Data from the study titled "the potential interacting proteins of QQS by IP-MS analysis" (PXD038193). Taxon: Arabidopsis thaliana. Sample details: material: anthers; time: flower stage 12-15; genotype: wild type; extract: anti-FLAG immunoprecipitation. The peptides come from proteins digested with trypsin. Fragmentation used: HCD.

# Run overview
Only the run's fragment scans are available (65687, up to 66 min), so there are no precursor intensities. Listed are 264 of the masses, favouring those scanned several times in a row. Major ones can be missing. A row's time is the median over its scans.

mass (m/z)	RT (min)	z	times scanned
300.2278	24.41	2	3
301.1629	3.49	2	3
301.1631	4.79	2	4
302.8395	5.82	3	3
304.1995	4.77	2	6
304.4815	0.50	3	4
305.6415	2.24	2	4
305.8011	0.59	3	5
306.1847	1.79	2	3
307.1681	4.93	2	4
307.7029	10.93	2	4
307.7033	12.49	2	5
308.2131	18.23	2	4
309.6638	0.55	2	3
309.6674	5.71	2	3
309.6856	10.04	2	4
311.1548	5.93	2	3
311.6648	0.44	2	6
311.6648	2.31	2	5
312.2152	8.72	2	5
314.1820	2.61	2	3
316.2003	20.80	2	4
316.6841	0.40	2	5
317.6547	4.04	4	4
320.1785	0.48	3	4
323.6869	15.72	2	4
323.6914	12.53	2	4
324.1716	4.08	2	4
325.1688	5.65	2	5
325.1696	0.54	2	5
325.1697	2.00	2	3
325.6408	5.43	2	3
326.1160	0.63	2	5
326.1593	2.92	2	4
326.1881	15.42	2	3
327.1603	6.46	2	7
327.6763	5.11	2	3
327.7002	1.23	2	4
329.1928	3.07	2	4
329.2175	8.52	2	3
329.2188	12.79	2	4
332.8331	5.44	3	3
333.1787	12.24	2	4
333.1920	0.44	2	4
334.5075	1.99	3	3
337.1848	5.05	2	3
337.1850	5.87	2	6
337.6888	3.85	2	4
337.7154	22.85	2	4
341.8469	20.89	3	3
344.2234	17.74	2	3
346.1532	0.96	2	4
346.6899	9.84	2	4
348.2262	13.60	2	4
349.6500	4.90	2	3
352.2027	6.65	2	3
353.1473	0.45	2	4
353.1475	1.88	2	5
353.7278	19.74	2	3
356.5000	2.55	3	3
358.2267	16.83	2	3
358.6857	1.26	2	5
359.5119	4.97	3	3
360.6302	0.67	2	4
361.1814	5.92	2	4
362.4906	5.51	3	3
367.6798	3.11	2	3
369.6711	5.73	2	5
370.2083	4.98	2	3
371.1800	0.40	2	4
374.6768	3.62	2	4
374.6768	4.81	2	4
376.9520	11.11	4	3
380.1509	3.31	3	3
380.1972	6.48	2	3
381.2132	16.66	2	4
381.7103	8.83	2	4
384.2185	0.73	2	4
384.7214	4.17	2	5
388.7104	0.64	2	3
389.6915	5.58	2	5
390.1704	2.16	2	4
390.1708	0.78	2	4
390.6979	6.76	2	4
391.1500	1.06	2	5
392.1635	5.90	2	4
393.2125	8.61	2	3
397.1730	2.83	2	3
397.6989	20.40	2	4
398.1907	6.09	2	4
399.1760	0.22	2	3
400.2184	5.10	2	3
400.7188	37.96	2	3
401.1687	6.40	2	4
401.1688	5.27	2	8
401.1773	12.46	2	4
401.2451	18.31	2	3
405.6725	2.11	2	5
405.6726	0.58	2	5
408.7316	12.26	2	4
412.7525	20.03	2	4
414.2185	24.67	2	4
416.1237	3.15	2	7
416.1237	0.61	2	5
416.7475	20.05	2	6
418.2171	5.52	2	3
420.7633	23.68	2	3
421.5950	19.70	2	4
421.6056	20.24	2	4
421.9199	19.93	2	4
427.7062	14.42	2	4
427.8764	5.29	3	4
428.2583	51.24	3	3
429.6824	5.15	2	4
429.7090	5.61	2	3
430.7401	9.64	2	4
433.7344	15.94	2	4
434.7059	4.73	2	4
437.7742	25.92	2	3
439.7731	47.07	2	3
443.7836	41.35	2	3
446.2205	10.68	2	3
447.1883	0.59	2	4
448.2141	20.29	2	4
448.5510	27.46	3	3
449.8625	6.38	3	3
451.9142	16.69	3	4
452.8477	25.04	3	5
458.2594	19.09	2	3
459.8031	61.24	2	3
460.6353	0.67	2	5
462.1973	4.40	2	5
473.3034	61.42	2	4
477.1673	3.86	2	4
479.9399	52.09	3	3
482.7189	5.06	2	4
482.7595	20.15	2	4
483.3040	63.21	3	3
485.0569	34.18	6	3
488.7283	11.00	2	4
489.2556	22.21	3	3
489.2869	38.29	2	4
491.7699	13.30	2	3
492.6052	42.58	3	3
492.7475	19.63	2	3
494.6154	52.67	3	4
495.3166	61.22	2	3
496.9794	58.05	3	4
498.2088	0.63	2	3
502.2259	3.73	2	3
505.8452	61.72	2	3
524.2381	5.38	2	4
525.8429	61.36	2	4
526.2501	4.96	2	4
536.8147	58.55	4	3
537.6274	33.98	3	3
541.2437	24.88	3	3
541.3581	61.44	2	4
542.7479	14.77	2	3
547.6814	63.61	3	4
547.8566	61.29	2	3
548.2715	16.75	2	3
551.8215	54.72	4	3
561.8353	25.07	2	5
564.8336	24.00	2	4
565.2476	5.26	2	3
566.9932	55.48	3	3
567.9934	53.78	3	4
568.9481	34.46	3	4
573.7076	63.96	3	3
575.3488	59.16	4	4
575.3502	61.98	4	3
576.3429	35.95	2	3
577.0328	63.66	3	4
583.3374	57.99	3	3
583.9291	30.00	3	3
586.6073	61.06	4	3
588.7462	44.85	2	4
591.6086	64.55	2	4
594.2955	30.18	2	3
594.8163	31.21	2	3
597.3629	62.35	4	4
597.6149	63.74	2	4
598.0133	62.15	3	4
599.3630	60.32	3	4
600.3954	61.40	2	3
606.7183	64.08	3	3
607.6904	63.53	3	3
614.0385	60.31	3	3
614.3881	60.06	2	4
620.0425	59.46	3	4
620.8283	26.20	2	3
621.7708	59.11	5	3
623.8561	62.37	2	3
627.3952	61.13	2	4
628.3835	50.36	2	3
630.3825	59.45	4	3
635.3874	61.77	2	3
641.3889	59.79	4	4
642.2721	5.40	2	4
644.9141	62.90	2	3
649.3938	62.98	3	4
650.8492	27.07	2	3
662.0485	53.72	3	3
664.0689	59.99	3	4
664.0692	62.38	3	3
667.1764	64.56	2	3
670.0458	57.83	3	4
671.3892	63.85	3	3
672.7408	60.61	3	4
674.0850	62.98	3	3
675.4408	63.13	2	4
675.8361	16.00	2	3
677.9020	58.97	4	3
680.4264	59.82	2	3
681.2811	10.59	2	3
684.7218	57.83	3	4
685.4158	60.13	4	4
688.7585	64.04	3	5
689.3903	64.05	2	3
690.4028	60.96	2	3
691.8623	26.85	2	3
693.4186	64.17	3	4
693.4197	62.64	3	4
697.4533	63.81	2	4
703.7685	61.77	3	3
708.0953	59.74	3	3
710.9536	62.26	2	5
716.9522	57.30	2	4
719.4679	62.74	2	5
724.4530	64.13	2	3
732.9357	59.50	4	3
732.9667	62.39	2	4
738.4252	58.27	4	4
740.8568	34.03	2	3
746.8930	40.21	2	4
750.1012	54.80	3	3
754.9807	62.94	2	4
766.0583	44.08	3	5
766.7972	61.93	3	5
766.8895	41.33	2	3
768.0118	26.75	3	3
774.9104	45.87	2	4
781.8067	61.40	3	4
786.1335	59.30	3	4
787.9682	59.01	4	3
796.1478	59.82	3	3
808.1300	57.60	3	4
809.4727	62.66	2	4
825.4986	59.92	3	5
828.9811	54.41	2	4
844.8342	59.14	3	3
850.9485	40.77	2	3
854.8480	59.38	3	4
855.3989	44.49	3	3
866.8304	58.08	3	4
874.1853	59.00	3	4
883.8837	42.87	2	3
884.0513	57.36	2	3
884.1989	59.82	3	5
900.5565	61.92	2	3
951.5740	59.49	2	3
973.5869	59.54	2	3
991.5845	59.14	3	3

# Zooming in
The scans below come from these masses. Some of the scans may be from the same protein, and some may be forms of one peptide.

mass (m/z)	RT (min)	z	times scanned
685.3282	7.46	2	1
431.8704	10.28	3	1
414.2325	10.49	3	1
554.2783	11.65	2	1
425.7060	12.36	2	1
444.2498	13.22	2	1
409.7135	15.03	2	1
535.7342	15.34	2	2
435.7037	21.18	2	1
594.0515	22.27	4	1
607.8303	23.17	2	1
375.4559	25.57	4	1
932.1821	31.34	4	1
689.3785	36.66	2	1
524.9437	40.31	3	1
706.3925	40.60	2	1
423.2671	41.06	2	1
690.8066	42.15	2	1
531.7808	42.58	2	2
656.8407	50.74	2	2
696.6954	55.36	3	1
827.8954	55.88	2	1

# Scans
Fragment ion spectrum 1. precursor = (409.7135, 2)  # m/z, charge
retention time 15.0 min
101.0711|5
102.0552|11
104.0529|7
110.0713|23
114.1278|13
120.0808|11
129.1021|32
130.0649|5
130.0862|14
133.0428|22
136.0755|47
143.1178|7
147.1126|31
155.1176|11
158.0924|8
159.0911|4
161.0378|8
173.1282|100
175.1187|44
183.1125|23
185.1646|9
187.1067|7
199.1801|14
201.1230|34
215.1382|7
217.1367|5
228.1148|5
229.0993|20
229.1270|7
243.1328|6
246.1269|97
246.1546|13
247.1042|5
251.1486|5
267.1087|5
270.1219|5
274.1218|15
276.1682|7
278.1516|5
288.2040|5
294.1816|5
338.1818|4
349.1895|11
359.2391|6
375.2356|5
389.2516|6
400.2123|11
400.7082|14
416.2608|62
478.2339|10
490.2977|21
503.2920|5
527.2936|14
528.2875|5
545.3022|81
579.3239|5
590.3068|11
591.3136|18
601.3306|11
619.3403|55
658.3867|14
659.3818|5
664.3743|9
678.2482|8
Putative peptide: C[+57.0215]LEGLAR
Confidence: 99%
Other candidates: none found
Ions assigned: 102.0552: E immonium; 133.0428: a1; 158.0924: y1-NH3; 175.1187: y1; 229.1270: y2-NH3; 246.1269: a2; 246.1546: y2; 274.1218: b2; 359.2391: y3; 400.7082: p-H2O 2+; 416.2608: y4; 527.2936: y5-H2O; 545.3022: y5; 658.3867: y6

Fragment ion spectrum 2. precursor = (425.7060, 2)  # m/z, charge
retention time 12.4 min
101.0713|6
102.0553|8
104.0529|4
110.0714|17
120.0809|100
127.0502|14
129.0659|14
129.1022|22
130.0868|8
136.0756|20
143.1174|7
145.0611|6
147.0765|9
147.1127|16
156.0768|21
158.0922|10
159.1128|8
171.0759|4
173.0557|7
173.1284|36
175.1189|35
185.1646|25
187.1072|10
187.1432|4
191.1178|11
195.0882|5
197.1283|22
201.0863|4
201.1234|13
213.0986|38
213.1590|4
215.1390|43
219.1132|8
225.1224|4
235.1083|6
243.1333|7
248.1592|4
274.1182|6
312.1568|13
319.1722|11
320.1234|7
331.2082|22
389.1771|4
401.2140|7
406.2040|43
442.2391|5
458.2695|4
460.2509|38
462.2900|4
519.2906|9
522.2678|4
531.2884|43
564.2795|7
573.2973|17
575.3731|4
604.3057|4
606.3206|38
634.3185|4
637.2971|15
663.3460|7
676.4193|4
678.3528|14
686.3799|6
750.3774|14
Putative peptide: GDFAEGVR
Confidence: 80%
Other candidates: none found
Ions assigned: 102.0553: E immonium; 120.0809: F immonium; 145.0611: a2; 158.0922: y1-NH3; 173.0557: b2; 175.1189: y1; 320.1234: b3; 331.2082: y3; 442.2391: y4-H2O; 460.2509: y4; 531.2884: y5; 678.3528: y6

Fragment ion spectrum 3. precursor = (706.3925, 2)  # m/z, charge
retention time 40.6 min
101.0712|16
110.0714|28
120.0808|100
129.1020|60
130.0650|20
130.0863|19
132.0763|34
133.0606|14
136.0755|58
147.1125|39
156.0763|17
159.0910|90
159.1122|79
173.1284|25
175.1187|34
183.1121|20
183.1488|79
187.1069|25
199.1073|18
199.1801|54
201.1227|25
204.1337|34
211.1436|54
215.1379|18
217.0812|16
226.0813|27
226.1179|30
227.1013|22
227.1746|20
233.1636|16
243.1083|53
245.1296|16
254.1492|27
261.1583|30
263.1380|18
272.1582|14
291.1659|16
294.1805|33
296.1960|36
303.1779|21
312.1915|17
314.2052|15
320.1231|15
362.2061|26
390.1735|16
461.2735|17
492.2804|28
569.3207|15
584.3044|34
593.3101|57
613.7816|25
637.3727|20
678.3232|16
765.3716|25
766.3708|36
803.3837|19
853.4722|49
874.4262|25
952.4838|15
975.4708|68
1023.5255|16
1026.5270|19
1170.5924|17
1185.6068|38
Putative peptide: LIPLTAEELEQR
Confidence: 99%
Other candidates: none found
Ions assigned: 101.0712: Q immonium; 175.1187: y1; 199.1801: a2; 227.1746: b2; 303.1779: y2; 584.3044: y10-H2O 2+; 593.3101: y10 2+; 803.3837: y6; 874.4262: y7; 975.4708: y8; 1185.6068: y10

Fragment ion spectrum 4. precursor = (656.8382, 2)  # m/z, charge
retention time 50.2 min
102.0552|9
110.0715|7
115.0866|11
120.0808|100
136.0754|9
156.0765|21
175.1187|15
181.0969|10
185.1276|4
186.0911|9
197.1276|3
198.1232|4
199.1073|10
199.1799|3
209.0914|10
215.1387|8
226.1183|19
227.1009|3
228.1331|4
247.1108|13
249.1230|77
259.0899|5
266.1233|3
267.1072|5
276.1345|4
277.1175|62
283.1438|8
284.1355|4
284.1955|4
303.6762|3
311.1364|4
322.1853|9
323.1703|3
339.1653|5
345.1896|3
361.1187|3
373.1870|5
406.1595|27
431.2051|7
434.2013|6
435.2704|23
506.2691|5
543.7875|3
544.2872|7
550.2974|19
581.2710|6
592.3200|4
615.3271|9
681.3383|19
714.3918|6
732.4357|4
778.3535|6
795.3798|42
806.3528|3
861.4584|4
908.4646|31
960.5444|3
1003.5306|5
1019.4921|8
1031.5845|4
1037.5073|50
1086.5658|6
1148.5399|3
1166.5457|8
Putative peptide: EPPQFVALFQH
Confidence: 99%
Other candidates: none found
Ions assigned: 102.0552: a1; 110.0715: H immonium; 120.0808: F immonium; 156.0765: y1; 199.1073: a2; 209.0914: b2-H2O; 227.1009: b2; 266.1233: y2-H2O; 267.1072: y2-NH3; 284.1355: y2; 284.1955: int(VAL); 323.1703: int(PPQ); 373.1870: int(PQF); 431.2051: y3; 434.2013: b4-H2O; 543.7875: y9 2+; 544.2872: y4; 581.2710: b5-H2O; 592.3200: y10 2+; 615.3271: y5; 714.3918: y6; 861.4584: y7; 1086.5658: y9

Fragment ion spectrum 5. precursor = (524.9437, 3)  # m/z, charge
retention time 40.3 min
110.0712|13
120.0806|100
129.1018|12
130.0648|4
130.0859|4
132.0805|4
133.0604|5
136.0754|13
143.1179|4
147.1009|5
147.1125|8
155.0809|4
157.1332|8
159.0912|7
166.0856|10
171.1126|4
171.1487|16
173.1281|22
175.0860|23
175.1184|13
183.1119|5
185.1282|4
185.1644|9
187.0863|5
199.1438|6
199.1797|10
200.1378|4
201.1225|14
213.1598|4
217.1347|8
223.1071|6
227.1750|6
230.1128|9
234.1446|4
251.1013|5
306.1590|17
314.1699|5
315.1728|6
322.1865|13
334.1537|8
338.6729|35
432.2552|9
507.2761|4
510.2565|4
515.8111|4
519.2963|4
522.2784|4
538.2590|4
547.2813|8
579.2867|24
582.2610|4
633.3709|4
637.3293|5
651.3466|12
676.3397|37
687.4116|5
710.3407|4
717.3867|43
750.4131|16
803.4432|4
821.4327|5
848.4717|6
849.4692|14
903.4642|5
Putative peptide: IASHLEVFPGAEFR
Confidence: 99%
Other candidates: none found
Ions assigned: 110.0712: H immonium; 120.0806: F immonium; 157.1332: a2; 175.1184: y1; 185.1282: b2; 322.1865: y2; 338.6729: y6 2+; 579.2867: y5; 651.3466: b6; 676.3397: y6; 750.4131: b7

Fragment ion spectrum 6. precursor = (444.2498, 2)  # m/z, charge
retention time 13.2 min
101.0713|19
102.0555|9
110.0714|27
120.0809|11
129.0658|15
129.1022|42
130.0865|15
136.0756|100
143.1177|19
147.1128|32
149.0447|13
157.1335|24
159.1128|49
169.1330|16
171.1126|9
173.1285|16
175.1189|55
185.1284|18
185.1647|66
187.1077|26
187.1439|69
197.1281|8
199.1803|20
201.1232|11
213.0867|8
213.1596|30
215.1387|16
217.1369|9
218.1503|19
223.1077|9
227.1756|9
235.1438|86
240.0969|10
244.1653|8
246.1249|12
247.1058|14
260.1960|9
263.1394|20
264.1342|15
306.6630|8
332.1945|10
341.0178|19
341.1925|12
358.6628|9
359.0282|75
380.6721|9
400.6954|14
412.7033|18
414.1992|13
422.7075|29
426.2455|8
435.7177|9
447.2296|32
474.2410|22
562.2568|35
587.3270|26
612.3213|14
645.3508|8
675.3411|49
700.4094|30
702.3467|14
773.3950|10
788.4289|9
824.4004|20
Putative peptide: VLLDGGASR
Confidence: 85%
Other candidates: none found
Ions assigned: 175.1189: y1; 185.1647: a2; 213.1596: b2; 447.2296: y5; 562.2568: y6; 675.3411: y7; 788.4289: y8

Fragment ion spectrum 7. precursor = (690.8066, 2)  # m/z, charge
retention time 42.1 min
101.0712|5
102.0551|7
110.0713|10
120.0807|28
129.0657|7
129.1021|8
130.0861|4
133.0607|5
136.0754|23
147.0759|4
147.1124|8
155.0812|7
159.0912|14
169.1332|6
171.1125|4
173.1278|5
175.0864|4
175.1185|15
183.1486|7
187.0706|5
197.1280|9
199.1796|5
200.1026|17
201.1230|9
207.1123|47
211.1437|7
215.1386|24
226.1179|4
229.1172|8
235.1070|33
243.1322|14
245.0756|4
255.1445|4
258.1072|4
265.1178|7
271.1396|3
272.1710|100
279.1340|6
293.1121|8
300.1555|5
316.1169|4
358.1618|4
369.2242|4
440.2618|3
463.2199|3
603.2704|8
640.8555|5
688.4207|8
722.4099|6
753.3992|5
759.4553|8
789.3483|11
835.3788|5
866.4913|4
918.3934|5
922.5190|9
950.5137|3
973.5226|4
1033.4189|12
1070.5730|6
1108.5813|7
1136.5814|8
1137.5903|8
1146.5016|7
Putative peptide: SFLDEWESDPR
Confidence: 99%
Other candidates: none found
Ions assigned: 102.0551: E immonium; 120.0807: F immonium; 159.0912: W immonium; 175.1185: y1; 201.1230: int(LD-CO); 207.1123: a2; 229.1172: int(LD); 235.1070: b2; 245.0756: int(DE); 255.1445: y2-NH3; 272.1710: y2; 358.1618: int(LDE); 463.2199: b4; 603.2704: y5; 789.3483: y6; 918.3934: y7; 1033.4189: y8; 1146.5016: y9

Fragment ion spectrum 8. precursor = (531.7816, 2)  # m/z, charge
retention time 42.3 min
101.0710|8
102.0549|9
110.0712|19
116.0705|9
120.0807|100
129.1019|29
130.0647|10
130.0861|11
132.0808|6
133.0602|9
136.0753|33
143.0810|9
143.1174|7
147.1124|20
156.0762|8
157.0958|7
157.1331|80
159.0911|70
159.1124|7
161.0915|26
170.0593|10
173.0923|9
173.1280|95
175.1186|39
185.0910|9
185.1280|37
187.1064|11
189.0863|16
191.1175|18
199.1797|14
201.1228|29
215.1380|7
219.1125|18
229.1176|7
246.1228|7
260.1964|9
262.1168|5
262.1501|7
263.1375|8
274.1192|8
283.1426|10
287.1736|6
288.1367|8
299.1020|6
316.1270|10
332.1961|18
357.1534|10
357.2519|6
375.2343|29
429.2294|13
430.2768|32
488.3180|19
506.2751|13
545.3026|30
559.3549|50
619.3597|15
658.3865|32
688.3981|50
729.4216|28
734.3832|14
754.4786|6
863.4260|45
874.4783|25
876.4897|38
Putative peptide: TSWEAILSR
Confidence: 99%
Other candidates: none found
Ions assigned: 102.0549: E immonium; 159.0911: W immonium; 161.0915: a2; 175.1186: y1; 189.0863: b2; 262.1501: y2; 357.1534: b3-H2O; 375.2343: y3; 429.2294: y7-NH3 2+; 488.3180: y4; 559.3549: y5; 688.3981: y6; 874.4783: y7

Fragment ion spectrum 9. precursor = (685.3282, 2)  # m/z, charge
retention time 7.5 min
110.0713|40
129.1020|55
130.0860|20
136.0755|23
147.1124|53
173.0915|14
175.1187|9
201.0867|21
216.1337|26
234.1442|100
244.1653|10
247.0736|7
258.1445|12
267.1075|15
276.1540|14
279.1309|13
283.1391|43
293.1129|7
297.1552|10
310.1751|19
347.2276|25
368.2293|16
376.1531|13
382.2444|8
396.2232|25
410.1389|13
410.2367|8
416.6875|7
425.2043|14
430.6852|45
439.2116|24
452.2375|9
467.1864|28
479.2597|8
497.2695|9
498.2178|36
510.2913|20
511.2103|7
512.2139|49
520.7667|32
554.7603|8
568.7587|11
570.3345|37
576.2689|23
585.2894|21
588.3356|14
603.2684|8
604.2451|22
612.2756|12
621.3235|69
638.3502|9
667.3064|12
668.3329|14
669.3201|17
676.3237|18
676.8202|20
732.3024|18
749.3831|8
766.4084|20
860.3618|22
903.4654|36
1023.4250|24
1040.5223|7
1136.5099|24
Putative peptide: AEEHHQQYLSK
Confidence: 99%
Other candidates: none found
Ions assigned: 110.0713: H immonium; 129.1020: y1-H2O; 130.0860: y1-NH3; 136.0755: Y immonium; 147.1124: y1; 173.0915: a2; 201.0867: b2; 216.1337: y2-H2O; 234.1442: y2; 267.1075: int(EH); 347.2276: y3; 430.6852: b7 2+; 452.2375: y7 2+; 467.1864: b4; 510.2913: y4; 512.2139: b8 2+; 520.7667: y8 2+; 568.7587: b9 2+; 585.2894: y9 2+; 603.2684: b10-H2O 2+; 604.2451: b5; 612.2756: b10 2+; 621.3235: y5-NH3; 638.3502: y5; 676.3237: p-H2O 2+; 676.8202: p-NH3 2+; 732.3024: b6; 749.3831: y6-NH3; 766.4084: y6; 860.3618: b7; 903.4654: y7; 1023.4250: b8; 1040.5223: y8; 1136.5099: b9

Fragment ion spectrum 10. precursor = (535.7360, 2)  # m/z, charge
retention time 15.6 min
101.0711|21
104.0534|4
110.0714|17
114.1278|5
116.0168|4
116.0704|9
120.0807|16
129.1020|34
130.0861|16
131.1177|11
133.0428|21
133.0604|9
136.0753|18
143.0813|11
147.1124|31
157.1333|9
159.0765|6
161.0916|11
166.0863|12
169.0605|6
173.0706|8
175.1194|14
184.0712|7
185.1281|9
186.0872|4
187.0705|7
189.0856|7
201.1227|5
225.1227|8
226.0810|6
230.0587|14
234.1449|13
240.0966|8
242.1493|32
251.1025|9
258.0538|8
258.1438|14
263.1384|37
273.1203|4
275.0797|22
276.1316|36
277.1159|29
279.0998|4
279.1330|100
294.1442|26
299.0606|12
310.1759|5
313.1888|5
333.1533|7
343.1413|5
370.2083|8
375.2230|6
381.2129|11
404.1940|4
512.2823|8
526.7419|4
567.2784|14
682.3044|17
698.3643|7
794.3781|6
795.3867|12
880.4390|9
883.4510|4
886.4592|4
Putative peptide: C[+57.0215]NIDGEFSK at M+1
Confidence: 99%
Other candidates: none found
Ions assigned: 120.0807: F immonium; 129.1020: y1-H2O; 130.0861: y1-NH3; 133.0428: a1; 147.1124: y1; 234.1449: y2; 258.0538: b2-NH3; 275.0797: b2; 381.2129: y3; 567.2784: y5; 682.3044: y6; 795.3867: y7

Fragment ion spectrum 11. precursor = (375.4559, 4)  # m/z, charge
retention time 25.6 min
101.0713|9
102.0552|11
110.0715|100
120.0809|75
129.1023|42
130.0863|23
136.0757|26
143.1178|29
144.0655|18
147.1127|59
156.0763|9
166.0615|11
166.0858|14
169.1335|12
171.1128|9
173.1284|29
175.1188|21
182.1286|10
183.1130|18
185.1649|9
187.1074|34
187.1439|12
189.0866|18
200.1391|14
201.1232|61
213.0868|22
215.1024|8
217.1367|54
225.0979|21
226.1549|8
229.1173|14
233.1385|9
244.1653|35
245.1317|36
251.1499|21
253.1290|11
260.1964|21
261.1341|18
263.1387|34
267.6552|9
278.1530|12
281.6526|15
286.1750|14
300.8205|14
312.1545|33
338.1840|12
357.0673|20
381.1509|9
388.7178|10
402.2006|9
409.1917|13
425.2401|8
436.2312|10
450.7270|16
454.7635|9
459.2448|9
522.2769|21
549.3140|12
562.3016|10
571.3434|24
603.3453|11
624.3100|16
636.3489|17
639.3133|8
Putative peptide: PDVLHLTVNEHPK
Confidence: 99%
Other candidates: none found
Ions assigned: 102.0552: E immonium; 110.0715: H immonium; 129.1023: y1-H2O; 130.0863: y1-NH3; 147.1127: y1; 213.0868: b2; 226.1549: y2-H2O; 244.1653: y2; 281.6526: b5 2+; 312.1545: b3; 381.1509: int(NEH); 388.7178: b7 2+; 425.2401: b4; 562.3016: b5; 624.3100: y5

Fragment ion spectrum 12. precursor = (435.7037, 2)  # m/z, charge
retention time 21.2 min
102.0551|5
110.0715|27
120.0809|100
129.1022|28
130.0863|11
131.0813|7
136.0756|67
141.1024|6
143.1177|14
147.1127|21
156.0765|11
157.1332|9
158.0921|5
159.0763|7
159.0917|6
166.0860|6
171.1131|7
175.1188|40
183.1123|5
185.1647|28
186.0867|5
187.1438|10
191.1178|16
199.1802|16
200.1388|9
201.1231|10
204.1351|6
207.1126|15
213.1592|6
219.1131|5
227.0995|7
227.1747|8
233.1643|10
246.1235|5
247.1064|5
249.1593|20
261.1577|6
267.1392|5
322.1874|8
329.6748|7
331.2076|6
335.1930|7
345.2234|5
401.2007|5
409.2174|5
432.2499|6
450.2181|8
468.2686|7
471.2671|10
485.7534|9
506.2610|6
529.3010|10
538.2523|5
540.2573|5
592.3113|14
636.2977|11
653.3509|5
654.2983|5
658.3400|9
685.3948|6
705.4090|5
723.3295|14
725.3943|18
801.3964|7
Putative peptide: FSWDSTK
Confidence: 90%
Other candidates: none found
Ions assigned: 120.0809: F immonium; 129.1022: y1-H2O; 130.0863: y1-NH3; 147.1127: y1; 159.0917: W immonium; 207.1126: a2; 335.1930: y3; 450.2181: y4; 636.2977: y5; 723.3295: y6

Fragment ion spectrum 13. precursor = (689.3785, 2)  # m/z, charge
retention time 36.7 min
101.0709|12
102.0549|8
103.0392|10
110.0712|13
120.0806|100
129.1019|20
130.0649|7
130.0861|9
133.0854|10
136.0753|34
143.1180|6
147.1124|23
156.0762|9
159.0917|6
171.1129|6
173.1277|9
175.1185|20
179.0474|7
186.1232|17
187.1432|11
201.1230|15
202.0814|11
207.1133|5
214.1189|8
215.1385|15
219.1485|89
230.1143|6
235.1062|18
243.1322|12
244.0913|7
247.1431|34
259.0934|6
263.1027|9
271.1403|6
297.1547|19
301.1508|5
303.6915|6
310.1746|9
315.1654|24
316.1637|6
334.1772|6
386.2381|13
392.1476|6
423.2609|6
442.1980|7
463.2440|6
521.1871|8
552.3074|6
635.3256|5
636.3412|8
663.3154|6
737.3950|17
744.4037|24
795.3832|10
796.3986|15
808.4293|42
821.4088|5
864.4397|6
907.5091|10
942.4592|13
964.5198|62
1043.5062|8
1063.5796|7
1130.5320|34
Putative peptide: ISNVGVATSLNFR
Confidence: 99%
Other candidates: none found
Ions assigned: 120.0806: F immonium; 173.1277: a2; 175.1185: y1; 201.1230: b2; 271.1403: int(NVG); 297.1547: b3-H2O; 301.1508: int(SNV); 315.1654: b3; 552.3074: b6-H2O; 636.3412: y5; 737.3950: y6; 808.4293: y7; 964.5198: y9; 1063.5796: y10
Probably mixed in: VFSTFNEELYK, 2+, precursor 688.84. Ions: 147.1124: y1; 247.1431: b2; 310.1746: y2; 334.1772: b3; 423.2609: y3; 795.3832: y6; 942.4592: y7; 1043.5062: y8; 1130.5320: y9

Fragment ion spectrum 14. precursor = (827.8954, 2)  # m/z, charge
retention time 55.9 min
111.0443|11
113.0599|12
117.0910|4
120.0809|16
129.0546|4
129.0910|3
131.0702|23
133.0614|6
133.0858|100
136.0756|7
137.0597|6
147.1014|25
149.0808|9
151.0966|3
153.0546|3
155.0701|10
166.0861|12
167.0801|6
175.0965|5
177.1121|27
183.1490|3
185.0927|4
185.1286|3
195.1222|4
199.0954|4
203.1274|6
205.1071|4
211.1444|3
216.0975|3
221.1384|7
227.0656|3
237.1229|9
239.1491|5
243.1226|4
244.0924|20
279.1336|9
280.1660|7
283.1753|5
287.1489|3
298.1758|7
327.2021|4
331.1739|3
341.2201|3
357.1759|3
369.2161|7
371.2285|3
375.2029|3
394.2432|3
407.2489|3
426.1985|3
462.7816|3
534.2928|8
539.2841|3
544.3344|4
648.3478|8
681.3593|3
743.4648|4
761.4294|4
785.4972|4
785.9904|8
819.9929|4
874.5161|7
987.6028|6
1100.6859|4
Putative peptide: DQIGSFYYFPSLAF
Confidence: 75%
Other candidates: none found
Ions assigned: 120.0809: F immonium; 136.0756: Y immonium; 166.0861: y1; 216.0975: a2; 227.0656: b2-NH3; 237.1229: y2; 244.0924: b2; 357.1759: b3; 534.2928: y5; 681.3593: y6

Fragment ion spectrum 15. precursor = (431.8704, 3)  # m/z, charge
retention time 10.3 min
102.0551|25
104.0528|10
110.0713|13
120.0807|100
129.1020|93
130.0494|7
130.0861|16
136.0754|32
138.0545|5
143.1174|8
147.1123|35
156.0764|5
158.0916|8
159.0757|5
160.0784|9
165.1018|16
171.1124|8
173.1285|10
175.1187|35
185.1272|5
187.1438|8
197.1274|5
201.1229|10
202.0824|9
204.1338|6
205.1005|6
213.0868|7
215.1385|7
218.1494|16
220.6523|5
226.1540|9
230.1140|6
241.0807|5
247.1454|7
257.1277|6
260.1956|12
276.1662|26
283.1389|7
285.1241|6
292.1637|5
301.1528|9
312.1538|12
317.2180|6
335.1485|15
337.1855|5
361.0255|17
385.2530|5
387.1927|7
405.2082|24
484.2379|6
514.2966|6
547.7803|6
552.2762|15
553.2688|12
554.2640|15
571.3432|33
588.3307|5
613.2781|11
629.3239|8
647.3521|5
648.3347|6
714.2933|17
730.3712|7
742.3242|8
Putative peptide: KPEEEEFETR
Confidence: 99%
Other candidates: none found
Ions assigned: 102.0551: E immonium; 120.0807: F immonium; 158.0916: y1-NH3; 175.1187: y1; 226.1540: b2; 276.1662: y2; 337.1855: b3-H2O; 405.2082: y3; 484.2379: b4; 552.2762: y4; 613.2781: b5; 742.3242: b6

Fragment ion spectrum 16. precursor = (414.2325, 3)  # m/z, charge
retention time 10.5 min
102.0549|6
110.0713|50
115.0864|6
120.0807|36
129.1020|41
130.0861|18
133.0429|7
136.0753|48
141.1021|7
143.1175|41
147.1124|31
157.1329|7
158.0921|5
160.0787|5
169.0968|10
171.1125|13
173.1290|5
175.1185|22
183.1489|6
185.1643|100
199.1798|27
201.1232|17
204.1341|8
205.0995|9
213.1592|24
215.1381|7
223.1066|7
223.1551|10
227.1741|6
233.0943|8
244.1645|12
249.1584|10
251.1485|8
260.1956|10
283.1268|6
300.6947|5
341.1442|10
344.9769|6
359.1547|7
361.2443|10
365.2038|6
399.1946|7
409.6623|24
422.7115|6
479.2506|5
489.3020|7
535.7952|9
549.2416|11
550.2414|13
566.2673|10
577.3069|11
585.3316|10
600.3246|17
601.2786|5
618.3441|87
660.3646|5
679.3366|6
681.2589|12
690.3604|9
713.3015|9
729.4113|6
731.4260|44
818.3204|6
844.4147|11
Putative peptide: AVLIDKDQNPK
Confidence: 99%
Other candidates: none found
Ions assigned: 129.1020: y1-H2O; 130.0861: y1-NH3; 143.1175: a2; 147.1124: y1; 171.1125: b2; 244.1645: y2; 422.7115: y7 2+; 479.2506: y8 2+; 535.7952: y9 2+; 585.3316: y10 2+; 844.4147: y7

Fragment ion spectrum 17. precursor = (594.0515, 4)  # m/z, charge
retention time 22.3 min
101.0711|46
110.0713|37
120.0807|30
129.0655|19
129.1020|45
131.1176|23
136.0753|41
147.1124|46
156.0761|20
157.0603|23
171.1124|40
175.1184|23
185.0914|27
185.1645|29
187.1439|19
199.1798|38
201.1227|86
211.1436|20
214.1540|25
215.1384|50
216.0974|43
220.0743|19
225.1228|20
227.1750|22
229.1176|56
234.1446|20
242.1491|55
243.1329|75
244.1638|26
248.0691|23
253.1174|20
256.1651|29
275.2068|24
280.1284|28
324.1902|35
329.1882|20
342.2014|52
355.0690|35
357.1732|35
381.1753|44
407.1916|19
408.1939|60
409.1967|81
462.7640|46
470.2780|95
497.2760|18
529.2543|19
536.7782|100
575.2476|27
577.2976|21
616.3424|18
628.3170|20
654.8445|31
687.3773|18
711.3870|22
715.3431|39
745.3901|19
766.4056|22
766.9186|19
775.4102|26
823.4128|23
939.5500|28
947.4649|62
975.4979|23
Putative peptide: AALLLGTHHVVEDQSSSGNQGPR
Confidence: 60%
Other candidates: none found
Ions assigned: 101.0711: Q immonium; 110.0713: H immonium; 175.1184: y1; 256.1651: b3; 329.1882: y3; 628.3170: y6; 715.3431: y7

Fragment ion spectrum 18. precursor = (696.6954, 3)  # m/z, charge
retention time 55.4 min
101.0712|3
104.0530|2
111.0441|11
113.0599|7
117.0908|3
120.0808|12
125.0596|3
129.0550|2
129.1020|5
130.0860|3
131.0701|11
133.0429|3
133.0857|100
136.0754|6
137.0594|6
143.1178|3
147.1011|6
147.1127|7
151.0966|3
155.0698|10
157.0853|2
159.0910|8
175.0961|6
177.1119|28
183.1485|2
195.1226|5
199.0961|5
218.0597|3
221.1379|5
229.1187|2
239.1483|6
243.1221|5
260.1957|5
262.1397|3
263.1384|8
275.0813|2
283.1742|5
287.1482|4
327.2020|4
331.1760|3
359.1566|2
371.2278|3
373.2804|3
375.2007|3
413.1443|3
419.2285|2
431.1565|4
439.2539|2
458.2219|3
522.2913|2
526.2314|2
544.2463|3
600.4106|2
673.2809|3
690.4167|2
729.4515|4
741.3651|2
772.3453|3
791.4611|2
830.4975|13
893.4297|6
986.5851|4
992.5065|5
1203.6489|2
Putative peptide: EDWLEVLGC[+57.0215]GVTEQVILK
Confidence: 99%
Other candidates: none found
Ions assigned: 101.0712: Q immonium; 129.1020: y1-H2O; 130.0860: y1-NH3; 133.0429: C(cam) immonium; 147.1127: y1; 159.0910: W immonium; 260.1957: y2; 373.2804: y3; 413.1443: b3-H2O; 431.1565: b3; 526.2314: b4-H2O; 544.2463: b4; 600.4106: y5; 673.2809: b5; 729.4515: y6; 772.3453: b6; 830.4975: y7; 986.5851: y9; 1203.6489: y11

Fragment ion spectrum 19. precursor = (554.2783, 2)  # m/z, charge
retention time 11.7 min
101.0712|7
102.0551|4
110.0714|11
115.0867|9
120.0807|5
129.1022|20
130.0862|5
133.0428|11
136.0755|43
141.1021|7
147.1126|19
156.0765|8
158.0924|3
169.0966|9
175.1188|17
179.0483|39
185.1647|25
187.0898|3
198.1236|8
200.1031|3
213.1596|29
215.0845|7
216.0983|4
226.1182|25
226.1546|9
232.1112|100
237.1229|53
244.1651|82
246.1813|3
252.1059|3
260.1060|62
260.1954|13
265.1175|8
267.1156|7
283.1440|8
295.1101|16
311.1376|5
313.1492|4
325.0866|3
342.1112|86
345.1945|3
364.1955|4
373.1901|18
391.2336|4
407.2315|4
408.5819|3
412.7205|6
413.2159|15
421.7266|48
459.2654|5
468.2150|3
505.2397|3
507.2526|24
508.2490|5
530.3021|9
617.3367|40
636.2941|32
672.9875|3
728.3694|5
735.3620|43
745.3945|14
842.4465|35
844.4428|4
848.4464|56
Putative peptide: C[+57.0215]VIVEGSTSR
Confidence: 70%
Other candidates: C[+57.0215]VLVEGSTSR [30%]
Ions assigned for the first candidate: 102.0551: E immonium; 133.0428: a1; 158.0924: y1-NH3; 175.1188: y1; 232.1112: a2; 260.1060: b2; 345.1945: a3; 373.1901: b3; 507.2526: y5; 636.2941: y6; 735.3620: y7; 848.4464: y8

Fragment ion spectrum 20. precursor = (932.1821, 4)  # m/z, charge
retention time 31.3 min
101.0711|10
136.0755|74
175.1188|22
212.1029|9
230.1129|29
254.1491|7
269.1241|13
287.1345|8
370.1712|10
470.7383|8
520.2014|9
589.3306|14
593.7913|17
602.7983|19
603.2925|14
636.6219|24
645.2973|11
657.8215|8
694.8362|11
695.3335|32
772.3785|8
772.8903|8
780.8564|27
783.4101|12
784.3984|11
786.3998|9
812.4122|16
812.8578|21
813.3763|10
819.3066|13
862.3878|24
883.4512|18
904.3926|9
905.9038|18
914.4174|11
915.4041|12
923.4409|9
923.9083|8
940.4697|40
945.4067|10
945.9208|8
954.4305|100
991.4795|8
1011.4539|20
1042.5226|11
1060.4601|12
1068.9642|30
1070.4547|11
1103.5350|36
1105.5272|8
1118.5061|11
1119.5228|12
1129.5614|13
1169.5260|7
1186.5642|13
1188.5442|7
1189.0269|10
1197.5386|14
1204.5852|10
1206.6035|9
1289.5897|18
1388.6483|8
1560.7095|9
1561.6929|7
Putative peptide: VPGVTQTEAGYTQGTVDNPSYGDVC[+57.0215]SGTTGHSEVVR
Confidence: 85%
Other candidates: PVGVTQTEAGYTQGTVDNPSYGDVC[+57.0215]SGTTGHSEVVR [10%]
Ions assigned for the first candidate: 101.0711: Q immonium; 136.0755: Y immonium; 175.1188: y1; 212.1029: int(NP); 230.1129: int(TQ); 254.1491: b3; 269.1241: int(TQG-H2O); 287.1345: int(TQG); 520.2014: int(PSYGD); 589.3306: y5; 636.6219: y18 3+; 645.2973: y12 2+; 694.8362: y13 2+; 780.8564: y15 2+; 783.4101: y7; 812.4122: b8; 862.3878: y16 2+; 883.4512: b9; 905.9038: y17 2+; 923.4409: b10-NH3; 940.4697: b10; 945.9208: y18-NH3 2+; 954.4305: y18 2+; 1011.4539: y19 2+; 1042.5226: y10; 1060.4601: y20-NH3 2+; 1068.9642: y20 2+; 1103.5350: b11; 1118.5061: y21 2+; 1129.5614: y11; 1186.5642: b12-H2O; 1189.0269: y23-NH3 2+; 1197.5386: y23 2+; 1204.5852: b12; 1289.5897: y12; 1388.6483: y13; 1560.7095: y15

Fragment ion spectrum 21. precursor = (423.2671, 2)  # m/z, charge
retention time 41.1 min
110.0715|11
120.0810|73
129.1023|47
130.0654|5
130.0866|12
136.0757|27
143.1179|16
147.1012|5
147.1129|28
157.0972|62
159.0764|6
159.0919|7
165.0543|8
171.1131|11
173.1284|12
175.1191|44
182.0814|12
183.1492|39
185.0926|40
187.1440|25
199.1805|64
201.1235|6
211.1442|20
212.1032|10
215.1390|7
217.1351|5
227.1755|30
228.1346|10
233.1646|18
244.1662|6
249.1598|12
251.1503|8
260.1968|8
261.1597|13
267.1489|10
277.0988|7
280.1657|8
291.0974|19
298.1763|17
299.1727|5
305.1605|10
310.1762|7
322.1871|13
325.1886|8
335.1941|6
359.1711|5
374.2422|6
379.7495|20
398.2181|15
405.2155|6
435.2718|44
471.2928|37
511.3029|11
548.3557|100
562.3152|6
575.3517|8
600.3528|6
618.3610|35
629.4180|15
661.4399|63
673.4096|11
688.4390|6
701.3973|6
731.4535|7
Putative peptide: SPILLFR
Confidence: 99%
Other candidates: none found
Ions assigned: 120.0810: F immonium; 157.0972: a2; 175.1191: y1; 183.1492: int(PI-CO); 185.0926: b2; 199.1805: int(IL-CO); 211.1442: int(PI); 227.1755: int(IL); 233.1646: int(LF-CO); 261.1597: int(LF); 280.1657: b3-H2O; 298.1763: b3; 305.1605: y2-NH3; 322.1871: y2; 374.2422: int(LLF); 379.7495: y6 2+; 435.2718: y3; 548.3557: y4; 661.4399: y5

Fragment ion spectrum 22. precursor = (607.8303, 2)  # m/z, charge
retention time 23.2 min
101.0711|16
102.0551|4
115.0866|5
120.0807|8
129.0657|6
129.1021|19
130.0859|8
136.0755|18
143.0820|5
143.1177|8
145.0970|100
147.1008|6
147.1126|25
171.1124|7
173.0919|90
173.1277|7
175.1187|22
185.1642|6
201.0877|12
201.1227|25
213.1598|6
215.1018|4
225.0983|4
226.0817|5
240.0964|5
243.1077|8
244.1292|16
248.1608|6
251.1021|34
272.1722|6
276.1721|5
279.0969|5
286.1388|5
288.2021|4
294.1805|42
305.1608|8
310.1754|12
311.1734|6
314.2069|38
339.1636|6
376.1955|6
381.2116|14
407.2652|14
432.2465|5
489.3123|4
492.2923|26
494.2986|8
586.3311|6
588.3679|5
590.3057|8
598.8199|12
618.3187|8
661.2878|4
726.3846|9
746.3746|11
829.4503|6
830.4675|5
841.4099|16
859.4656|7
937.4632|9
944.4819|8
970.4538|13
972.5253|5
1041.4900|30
Putative peptide: QNLLQNSEIR
Confidence: 90%
Other candidates: none found
Ions assigned: 101.0711: a1; 102.0551: E immonium; 175.1187: y1; 225.0983: b2-H2O; 226.0817: b2-NH3; 243.1077: b2; 288.2021: y2; 339.1636: b3-NH3; 598.8199: p-H2O 2+; 618.3187: y5; 746.3746: y6; 859.4656: y7
Probably mixed in: TAAEDTMLAYK, 2+, precursor 607.29. Ions: 147.1126: y1; 173.0919: b2; 244.1292: b3; 310.1754: y2; 381.2116: y3; 494.2986: y4; 726.3846: y6; 841.4099: y7; 970.4538: y8; 1041.4900: y9

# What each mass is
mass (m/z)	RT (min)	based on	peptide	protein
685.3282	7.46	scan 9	AEEHHQQYLSK	MSRA3 (or a close relative)
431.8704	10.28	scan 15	KPEEEEFETR	VLN3
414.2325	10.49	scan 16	AVLIDKDQNPK	At4g13360
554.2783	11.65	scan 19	C[+57.0215]VIVEGSTSR (I or L uncertain)	At4g13360
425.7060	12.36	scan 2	GDFAEGVR (uncertain)	At4g13360, if the peptide is right
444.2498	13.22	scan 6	VLLDGGASR	-
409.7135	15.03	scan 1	C[+57.0215]LEGLAR	At3g58140
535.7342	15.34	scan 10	C[+57.0215]NIDGEFSK at M+1	BCAT3
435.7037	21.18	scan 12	FSWDSTK	VLN3
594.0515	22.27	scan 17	AALLLGTHHVVEDQSSSGNQGPR (uncertain)	VLN3, if the peptide is right
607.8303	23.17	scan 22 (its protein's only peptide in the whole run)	QNLLQNSEIR	SSL3 (rests on one peptide)
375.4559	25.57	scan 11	PDVLHLTVNEHPK	NIT2
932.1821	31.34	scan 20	VPGVTQTEAGYTQGTVDNPSYGDVC[+57.0215]SGTTGHSEVVR	MSRA3
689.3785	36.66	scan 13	ISNVGVATSLNFR	SKS4
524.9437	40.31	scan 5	IASHLEVFPGAEFR	TraB family protein (A0A178W1Q7)
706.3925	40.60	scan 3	LIPLTAEELEQR	hypothetical protein (A0A7G2F853)
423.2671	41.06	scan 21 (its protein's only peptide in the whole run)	SPILLFR	SBT4.15 (rests on one peptide)
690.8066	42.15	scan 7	SFLDEWESDPR	At4g13360
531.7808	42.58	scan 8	TSWEAILSR	hypothetical protein (A0A7G2F853)
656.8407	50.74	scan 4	EPPQFVALFQH	VLN3
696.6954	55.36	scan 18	EDWLEVLGC[+57.0215]GVTEQVILK	At3g58140
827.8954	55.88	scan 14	DQIGSFYYFPSLAF (uncertain)	SKS4, if the peptide is right

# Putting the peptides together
- Scans 1 and 18: 2 peptides of Phenylalanine--tRNA ligase, chloroplastic/mitochondrial (At3g58140, Q94K73). These scans cover residues 229-235 and 265-282 of its 429 residues.
- Scans 3 and 8: 2 peptides of hypothetical protein (AT9943_LOCUS19033, A0A7G2F853). These scans cover residues 107-118 and 281-289 of its 1795 residues.
- Scans 4, 12 and 15: 3 peptides of Villin-3 (VLN3, O81645). These scans cover residues 131-140, 479-489 and 717-723 of its 965 residues. Scan 17 may belong here too.
- Scans 7, 16 and 19: 3 peptides of 3-hydroxyisobutyryl-CoA hydrolase-like protein 3, mitochondrial (At4g13360, Q9T0K7). These scans cover residues 83-93, 96-105 and 381-391 of its 421 residues. Scan 2 may belong here too.
- Scans 9 and 20: 2 peptides of Peptide methionine sulfoxide reductase A3 (MSRA3, Q9LY14). These scans cover residues 55-90 and 170-180 of its 202 residues. 1 of the peptides could also come from a close relative.